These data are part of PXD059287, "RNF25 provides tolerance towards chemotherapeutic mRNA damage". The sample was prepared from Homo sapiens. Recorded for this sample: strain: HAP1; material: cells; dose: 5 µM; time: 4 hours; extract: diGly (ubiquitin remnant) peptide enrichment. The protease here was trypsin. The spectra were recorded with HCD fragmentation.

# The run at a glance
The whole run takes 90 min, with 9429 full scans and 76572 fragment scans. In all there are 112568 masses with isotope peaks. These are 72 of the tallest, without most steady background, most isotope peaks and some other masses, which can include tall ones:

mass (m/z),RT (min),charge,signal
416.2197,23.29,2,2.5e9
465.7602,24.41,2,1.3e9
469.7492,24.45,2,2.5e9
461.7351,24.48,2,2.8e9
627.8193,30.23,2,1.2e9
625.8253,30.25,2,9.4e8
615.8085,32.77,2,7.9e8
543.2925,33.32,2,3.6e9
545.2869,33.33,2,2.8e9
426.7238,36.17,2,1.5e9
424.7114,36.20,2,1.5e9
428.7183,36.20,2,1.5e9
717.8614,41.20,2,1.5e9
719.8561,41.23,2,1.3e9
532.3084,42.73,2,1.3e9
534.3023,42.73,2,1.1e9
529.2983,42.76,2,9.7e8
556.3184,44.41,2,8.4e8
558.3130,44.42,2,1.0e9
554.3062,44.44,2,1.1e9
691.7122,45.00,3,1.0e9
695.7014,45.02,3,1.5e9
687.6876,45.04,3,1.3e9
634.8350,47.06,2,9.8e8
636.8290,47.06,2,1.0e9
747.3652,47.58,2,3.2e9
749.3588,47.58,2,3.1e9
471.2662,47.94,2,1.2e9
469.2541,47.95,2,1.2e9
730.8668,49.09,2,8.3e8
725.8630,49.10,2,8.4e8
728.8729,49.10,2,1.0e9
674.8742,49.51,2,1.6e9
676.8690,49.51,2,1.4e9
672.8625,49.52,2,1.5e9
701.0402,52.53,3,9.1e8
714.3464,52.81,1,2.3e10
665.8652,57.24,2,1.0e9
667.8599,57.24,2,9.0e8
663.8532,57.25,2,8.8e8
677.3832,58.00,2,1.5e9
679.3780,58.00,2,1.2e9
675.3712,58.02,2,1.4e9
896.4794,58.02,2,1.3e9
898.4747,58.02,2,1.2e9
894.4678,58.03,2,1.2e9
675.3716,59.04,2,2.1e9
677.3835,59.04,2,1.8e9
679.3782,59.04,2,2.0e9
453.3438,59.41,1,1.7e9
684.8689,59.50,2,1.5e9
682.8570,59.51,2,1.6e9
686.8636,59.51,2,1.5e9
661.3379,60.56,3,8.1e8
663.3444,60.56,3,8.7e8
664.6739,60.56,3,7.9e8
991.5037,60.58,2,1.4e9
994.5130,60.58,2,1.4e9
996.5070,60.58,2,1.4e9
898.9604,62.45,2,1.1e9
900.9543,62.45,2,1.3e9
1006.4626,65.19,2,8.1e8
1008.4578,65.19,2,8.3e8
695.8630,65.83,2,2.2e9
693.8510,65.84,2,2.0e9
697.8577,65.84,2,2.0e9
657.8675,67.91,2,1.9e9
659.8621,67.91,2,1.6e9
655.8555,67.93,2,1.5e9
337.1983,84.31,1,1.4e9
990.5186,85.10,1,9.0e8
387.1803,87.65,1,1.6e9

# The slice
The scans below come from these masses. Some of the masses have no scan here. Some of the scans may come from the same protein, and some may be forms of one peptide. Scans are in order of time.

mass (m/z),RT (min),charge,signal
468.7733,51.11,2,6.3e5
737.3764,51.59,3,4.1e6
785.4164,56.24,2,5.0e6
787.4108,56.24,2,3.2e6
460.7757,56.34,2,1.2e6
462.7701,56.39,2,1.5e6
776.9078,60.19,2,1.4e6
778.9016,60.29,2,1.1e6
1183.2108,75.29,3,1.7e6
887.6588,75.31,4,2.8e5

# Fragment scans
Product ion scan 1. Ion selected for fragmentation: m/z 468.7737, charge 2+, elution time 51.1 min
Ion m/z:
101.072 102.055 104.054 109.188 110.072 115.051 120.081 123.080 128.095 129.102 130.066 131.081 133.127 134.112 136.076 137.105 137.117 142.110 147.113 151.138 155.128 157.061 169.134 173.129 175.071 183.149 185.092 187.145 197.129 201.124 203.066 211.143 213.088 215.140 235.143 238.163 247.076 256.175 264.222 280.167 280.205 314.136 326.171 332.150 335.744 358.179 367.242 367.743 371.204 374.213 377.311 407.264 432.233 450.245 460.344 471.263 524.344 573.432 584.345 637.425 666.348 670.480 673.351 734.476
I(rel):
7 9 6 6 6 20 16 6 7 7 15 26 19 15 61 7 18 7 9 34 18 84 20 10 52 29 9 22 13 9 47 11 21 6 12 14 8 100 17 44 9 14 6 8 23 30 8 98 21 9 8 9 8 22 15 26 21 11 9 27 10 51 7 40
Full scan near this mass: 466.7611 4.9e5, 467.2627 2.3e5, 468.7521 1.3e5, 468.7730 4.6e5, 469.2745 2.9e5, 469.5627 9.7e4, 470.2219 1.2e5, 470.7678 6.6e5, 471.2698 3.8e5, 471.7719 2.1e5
Assignment: SDPIM(ox)LLK(+4) - confident
Labelled peaks: 104.054 (imm(M)), 133.127 (y1-18), 134.112 (y1-17), 151.138 (y1), 175.071 (a2), 203.066 (b2), 264.222 (y2), 326.171 (internal DPI), 335.744 (y6-64^2), 358.179 (internal PIM(ox)), 367.743 (y6^2), 374.213 (internal IM(ox)L), 377.311 (y3), 460.344 (y4-64), 471.263 (internal PIM(ox)L), 524.344 (y4), 573.432 (y5-64), 584.345 (internal PIM(ox)LL), 637.425 (y5), 670.480 (y6-64), 734.476 (y6)

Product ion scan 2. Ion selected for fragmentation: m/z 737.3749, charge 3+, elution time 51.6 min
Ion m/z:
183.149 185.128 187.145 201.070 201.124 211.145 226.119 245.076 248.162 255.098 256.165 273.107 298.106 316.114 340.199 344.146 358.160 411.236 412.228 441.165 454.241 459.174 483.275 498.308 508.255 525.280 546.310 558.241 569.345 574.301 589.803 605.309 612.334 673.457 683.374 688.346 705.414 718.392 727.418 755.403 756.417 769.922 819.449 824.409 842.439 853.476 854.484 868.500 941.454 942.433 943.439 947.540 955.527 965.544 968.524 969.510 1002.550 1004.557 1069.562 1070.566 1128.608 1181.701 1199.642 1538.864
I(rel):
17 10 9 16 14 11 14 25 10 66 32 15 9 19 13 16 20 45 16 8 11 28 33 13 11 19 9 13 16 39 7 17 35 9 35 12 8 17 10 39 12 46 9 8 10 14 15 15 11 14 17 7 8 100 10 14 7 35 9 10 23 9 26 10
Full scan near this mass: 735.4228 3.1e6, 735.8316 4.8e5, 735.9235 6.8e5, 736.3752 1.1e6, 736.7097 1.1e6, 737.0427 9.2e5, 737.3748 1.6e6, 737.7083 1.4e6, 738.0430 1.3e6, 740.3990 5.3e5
Assignment: (ac)-TEADVNPK(gg)AYPLADAHLTK - confident
Labelled peaks: 183.149 (internal PL-28), 185.128 (internal LA), 211.145 (internal PL), 248.162 (y2), 255.098 (b2-18), 273.107 (b2), 298.106 (internal EAD-18), 316.114 (internal EAD), 340.199 (internal PK(gg)), 344.146 (b3), 411.236 (internal PK(gg)A), 441.165 (b4-18), 454.241 (internal NPK(gg)), 459.174 (b4), 483.275 (y9^2), 498.308 (y4), 525.280 (internal NPK(gg)A), 558.241 (b5), 569.345 (y5), 574.301 (internal PK(gg)AY), 605.309 (internal PLADAH), 755.403 (y7), 769.922 (y13^2), 947.540 (y9-18), 965.544 (y9), 969.510 (y17^2), 1128.608 (y10), 1199.642 (y11)

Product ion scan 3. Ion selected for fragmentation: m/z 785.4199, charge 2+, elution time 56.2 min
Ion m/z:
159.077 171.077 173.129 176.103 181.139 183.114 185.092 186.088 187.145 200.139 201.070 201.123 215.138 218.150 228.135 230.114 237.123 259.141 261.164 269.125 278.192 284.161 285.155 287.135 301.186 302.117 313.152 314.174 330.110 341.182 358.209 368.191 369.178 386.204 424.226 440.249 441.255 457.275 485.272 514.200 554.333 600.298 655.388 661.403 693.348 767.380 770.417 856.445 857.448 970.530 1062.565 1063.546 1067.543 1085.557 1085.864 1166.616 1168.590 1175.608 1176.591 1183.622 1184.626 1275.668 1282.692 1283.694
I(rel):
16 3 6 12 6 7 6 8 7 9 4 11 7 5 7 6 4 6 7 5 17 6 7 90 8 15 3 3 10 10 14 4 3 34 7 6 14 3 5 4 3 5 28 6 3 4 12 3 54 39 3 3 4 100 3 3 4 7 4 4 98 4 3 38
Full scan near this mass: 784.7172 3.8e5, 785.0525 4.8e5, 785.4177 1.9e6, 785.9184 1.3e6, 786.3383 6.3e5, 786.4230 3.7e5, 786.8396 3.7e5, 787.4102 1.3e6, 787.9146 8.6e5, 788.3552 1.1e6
Assignment: TGQVVDISDTIYPR(+6) - confident
Labelled peaks: 159.077 (b2), 173.129 (internal IS-28), 181.139 (y1), 183.114 (internal IS-18), 186.088 (internal GQ), 187.145 (internal TI-28), 200.139 (internal QV-28), 201.123 (internal IS), 215.138 (internal TI), 228.135 (internal QV), 259.141 (a3), 261.164 (y2-17), 269.125 (b3-18), 278.192 (y2), 285.155 (internal GQV), 287.135 (b3), 358.209 (a4), 368.191 (b4-18), 369.178 (b4-17), 386.204 (b4), 424.226 (y3-17), 441.255 (y3), 457.275 (a5), 485.272 (b5), 600.298 (b6), 655.388 (y5), 770.417 (y6), 857.448 (y7), 970.530 (y8), 1067.543 (y9-18), 1085.557 (y9), 1166.616 (y10-18), 1184.626 (y10), 1283.694 (y11)

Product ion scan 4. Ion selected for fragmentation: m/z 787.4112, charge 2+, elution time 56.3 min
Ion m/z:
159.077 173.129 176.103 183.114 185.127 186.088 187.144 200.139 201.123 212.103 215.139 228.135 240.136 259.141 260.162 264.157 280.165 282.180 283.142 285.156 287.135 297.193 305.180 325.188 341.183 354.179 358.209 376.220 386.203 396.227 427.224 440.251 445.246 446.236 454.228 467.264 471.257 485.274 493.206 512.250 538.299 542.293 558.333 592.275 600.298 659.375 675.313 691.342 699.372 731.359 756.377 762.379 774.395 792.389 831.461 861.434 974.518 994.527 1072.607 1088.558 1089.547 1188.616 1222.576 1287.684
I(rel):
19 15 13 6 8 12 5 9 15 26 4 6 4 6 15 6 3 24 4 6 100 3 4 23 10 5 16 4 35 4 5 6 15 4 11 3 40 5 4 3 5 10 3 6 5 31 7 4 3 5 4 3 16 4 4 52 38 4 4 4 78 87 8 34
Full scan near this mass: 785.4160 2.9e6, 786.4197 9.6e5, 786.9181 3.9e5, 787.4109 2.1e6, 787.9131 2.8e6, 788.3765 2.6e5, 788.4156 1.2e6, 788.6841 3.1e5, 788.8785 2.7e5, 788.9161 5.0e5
Against scan 3, this peptide measures about 3.98 Da heavier. Shared peaks include scan 3's b2, b3, b4, b5 and b6. Shifted by that mass: scan 3's y1 to 185.127, y2 to 282.180, y3 to 445.246, y5 to 659.375, y6 to 774.395.
Assignment: TGQVVDISDTIYPR(+10) - confident
Labelled peaks: 159.077 (b2), 173.129 (internal IS-28), 183.114 (internal IS-18), 185.127 (y1), 186.088 (internal GQ), 187.144 (internal TI-28), 200.139 (internal QV-28), 201.123 (internal IS), 215.139 (internal TI), 228.135 (internal QV), 259.141 (a3), 282.180 (y2), 285.156 (internal GQV), 287.135 (b3), 358.209 (a4), 386.203 (b4), 445.246 (y3), 467.264 (b5-18), 485.274 (b5), 558.333 (y4), 600.298 (b6), 659.375 (y5), 699.372 (y12-18^2), 774.395 (y6), 861.434 (y7), 974.518 (y8), 1089.547 (y9), 1188.616 (y10), 1287.684 (y11)

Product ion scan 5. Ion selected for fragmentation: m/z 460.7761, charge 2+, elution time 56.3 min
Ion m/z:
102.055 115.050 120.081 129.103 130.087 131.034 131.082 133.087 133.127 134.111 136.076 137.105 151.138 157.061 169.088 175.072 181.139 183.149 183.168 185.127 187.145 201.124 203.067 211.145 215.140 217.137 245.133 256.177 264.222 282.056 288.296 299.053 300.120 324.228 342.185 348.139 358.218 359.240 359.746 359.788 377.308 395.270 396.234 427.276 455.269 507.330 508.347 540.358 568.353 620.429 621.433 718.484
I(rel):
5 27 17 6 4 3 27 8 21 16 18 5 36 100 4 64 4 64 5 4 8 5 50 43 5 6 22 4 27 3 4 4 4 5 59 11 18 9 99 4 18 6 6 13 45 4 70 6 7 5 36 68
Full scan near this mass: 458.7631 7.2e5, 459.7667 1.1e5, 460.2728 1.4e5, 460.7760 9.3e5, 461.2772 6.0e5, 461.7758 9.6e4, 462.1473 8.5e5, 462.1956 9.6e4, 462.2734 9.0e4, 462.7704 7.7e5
Compared with scan 1, the neutral mass is about 16.00 Da lighter. Shared peaks include that scan's b2, y1, y2 and y3. Moved by the same mass, divided by the ion's charge: scan 1's y4 to 508.347, y5 to 621.433, y6 to 718.484, y6^2 to 359.746.
Assignment: SDPIMLLK(+4) - confident
Labelled peaks: 133.127 (y1-18), 134.111 (y1-17), 151.138 (y1), 175.072 (a2), 183.149 (internal PI-28), 203.067 (b2), 211.145 (internal PI), 217.137 (internal IM-28), 245.133 (internal IM), 264.222 (y2), 300.120 (b3), 342.185 (internal PIM), 358.218 (internal IML), 359.746 (y6^2), 377.308 (y3), 455.269 (internal PIML), 508.347 (y4), 568.353 (internal PIMLL), 621.433 (y5), 718.484 (y6)

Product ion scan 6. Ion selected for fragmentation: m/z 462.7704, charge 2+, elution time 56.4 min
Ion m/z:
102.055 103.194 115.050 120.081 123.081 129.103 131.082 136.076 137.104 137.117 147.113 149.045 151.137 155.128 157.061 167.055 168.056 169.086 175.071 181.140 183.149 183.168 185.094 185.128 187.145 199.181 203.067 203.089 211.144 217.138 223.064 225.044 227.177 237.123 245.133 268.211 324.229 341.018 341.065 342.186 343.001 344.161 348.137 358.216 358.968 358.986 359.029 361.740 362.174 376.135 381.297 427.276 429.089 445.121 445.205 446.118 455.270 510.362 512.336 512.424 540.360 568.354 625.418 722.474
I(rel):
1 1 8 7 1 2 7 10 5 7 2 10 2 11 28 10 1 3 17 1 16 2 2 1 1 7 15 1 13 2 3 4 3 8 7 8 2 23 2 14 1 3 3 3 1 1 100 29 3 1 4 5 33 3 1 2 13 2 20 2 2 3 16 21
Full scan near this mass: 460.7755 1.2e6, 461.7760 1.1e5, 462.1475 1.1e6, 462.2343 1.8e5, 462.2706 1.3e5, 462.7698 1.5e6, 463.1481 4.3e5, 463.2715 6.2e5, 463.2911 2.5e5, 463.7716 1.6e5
Compared with scan 5, this peptide measures about 3.99 Da heavier. The peaks in common include scan 5's b2. Moved by the same mass: scan 5's y1 to 155.128, y2 to 268.211, y3 to 381.297, y4 to 512.336, y5 to 625.418.
Assignment: SDPIMLLK(+8) - confident
Labelled peaks: 137.117 (y1-18), 155.128 (y1), 175.071 (a2), 203.067 (b2), 268.211 (y2), 342.186 (internal PIM), 358.216 (internal IML), 361.740 (y6^2), 381.297 (y3), 455.270 (internal PIML), 512.336 (y4), 568.354 (internal PIMLL), 625.418 (y5), 722.474 (y6)

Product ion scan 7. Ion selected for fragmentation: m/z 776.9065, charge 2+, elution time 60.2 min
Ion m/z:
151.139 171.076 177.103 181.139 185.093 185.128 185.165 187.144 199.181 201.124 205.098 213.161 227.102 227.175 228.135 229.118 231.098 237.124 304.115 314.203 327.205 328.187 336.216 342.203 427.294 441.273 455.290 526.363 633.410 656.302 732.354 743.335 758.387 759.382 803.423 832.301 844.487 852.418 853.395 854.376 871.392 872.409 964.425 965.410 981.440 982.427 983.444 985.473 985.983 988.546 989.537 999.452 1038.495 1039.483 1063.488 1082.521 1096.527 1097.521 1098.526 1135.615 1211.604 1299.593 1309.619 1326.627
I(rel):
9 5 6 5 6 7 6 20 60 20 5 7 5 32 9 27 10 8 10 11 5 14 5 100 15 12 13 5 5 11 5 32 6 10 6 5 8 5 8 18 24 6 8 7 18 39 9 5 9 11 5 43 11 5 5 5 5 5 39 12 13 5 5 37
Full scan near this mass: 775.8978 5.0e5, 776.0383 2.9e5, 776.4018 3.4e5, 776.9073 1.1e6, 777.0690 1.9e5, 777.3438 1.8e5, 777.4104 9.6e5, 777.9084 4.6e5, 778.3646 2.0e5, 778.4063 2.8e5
Assignment: LLDLVQQSC[+125.0477]NYK[+4.0251] - fairly confident
Labelled peaks: 151.139 (y1), 185.165 (internal LV-28), 199.181 (a2), 201.124 (internal LD-28), 213.161 (internal LV), 227.175 (b2), 228.135 (internal VQ), 229.118 (internal LD), 314.203 (y2), 328.187 (internal DLV), 342.203 (b3), 427.294 (a4), 441.273 (internal LDLV), 455.290 (b4), 656.302 (y4), 743.335 (y5), 871.392 (y6), 981.440 (y7-18), 982.427 (y7-17), 999.452 (y7), 1098.526 (y8), 1211.604 (y9), 1309.619 (y10-17), 1326.627 (y10)

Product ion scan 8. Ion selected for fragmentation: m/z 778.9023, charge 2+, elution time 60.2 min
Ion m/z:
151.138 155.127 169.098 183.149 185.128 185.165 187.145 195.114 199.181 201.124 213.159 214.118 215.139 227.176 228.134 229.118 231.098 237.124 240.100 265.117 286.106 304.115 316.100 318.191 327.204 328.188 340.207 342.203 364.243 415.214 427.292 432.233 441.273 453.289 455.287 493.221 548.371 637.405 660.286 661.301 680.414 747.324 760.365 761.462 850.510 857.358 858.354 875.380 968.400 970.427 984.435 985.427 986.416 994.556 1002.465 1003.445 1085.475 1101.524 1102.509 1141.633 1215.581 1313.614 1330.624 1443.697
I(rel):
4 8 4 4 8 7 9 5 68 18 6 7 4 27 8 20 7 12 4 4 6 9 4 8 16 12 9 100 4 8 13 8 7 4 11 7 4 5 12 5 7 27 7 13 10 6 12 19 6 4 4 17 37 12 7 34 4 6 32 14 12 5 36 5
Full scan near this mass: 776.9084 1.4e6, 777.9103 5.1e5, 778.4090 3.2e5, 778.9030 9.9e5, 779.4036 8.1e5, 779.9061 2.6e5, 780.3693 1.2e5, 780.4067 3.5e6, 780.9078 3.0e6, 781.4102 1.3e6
Relative to scan 7, the neutral mass is about 3.99 Da heavier. The peaks in common include that scan's b2, b3 and b4. Moved by the same mass: scan 7's y1 to 155.127, y2 to 318.191, y4 to 660.286, y5 to 747.324, y6 to 875.380.
Assignment: LLDLVQQSC[+125.0477]NYK[+8.0142] - fairly confident
Labelled peaks: 155.127 (y1), 185.165 (internal LV-28), 199.181 (a2), 201.124 (internal LD-28), 213.159 (internal LV), 227.176 (b2), 228.134 (internal VQ), 229.118 (internal LD), 318.191 (y2), 328.188 (internal DLV), 342.203 (b3), 427.292 (a4), 432.233 (y3), 441.273 (internal LDLV), 455.287 (b4), 493.221 (y7-18^2), 660.286 (y4), 747.324 (y5), 858.354 (y6-17), 875.380 (y6), 985.427 (y7-18), 986.416 (y7-17), 1003.445 (y7), 1085.475 (y8-17), 1102.509 (y8), 1215.581 (y9), 1330.624 (y10), 1443.697 (y11)

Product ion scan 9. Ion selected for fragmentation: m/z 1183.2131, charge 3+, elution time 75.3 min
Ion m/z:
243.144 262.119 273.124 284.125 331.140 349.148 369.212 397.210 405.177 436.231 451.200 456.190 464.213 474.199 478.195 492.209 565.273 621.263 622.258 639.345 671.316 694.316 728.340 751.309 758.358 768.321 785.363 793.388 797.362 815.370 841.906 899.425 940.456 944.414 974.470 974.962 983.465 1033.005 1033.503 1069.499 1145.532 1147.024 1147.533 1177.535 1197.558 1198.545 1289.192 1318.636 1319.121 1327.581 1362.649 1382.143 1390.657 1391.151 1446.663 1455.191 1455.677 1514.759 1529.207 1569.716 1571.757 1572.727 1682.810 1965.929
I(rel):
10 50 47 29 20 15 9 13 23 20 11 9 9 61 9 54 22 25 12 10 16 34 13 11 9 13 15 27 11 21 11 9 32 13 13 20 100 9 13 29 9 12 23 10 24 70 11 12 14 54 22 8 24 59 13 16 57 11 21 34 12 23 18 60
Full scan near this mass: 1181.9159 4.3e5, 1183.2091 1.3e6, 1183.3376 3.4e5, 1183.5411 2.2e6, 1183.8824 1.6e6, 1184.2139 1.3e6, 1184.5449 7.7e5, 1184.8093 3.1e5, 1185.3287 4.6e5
Assignment: [+42.0106]-TFNSFEGSK[+114.0429]TC[+125.0477]VPADINKEEEFVEEFNR - fairly confident
Labelled peaks: 243.144 (internal NK), 262.119 (internal FN), 273.124 (b2-18), 284.125 (internal PAD), 397.210 (internal PADI), 405.177 (b3), 436.231 (y3), 464.213 (a4), 474.199 (b4-18), 478.195 (internal NSFE), 492.209 (b4), 565.273 (y4), 621.263 (b5-18), 622.258 (b5-17), 639.345 (internal PADINK), 671.316 (internal K[+114.0429]TC[+125.0477]V), 694.316 (y5), 728.340 (y11^2), 768.321 (b6), 785.363 (y12^2), 793.388 (y6), 841.906 (y13^2), 899.425 (y14^2), 940.456 (y7), 974.470 (y16-18^2), 974.962 (y16-17^2), 983.465 (y16^2), 1033.005 (y17^2), 1033.503 (y17^2+i), 1069.499 (y8), 1147.024 (y18^2), 1147.533 (y18^2+i), 1177.535 (parent-17^3), 1197.558 (y19^2), 1198.545 (y9), 1318.636 (y20^2), 1327.581 (y10), 1382.143 (y22-17^2), 1390.657 (y22^2), 1391.151 (y22^2+i), 1446.663 (y23-17^2), 1455.191 (y23^2), 1455.677 (y11), 1569.716 (y12), 1682.810 (y13), 1965.929 (y16)

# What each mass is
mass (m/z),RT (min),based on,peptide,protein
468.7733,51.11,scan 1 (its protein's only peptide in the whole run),SDPIM(ox)LLK(+4),PDHA1 (rests on one peptide)
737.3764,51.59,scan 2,(ac)-TEADVNPK(gg)AYPLADAHLTK,SNU13
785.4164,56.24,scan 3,TGQVVDISDTIYPR(+6),XIAP
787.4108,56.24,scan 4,TGQVVDISDTIYPR(+10),XIAP
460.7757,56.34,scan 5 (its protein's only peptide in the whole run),SDPIMLLK(+4),PDHA1 (rests on one peptide)
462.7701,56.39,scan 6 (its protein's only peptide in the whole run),SDPIMLLK(+8),PDHA1 (rests on one peptide)
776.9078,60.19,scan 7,LLDLVQQSC[+125.0477]NYK[+4.0251],SNU13
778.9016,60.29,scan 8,LLDLVQQSC[+125.0477]NYK[+8.0142],SNU13
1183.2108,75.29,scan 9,[+42.0106]-TFNSFEGSK[+114.0429]TC[+125.0477]VPADINKEEEFVEEFNR,XIAP
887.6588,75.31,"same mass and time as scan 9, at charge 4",[+42.0106]-TFNSFEGSK[+114.0429]TC[+125.0477]VPADINKEEEFVEEFNR,XIAP

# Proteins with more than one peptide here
- Scans 2, 7 and 8: 2 peptides of NHP2-like protein 1 (SNU13, P55769). These scans cover residues 2-20 and 22-33 of its 128 residues.
- Scans 3, 4 and 9: 2 peptides of E3 ubiquitin-protein ligase XIAP (XIAP, P98170). These scans cover residues 2-29 and 143-156 of its 497 residues.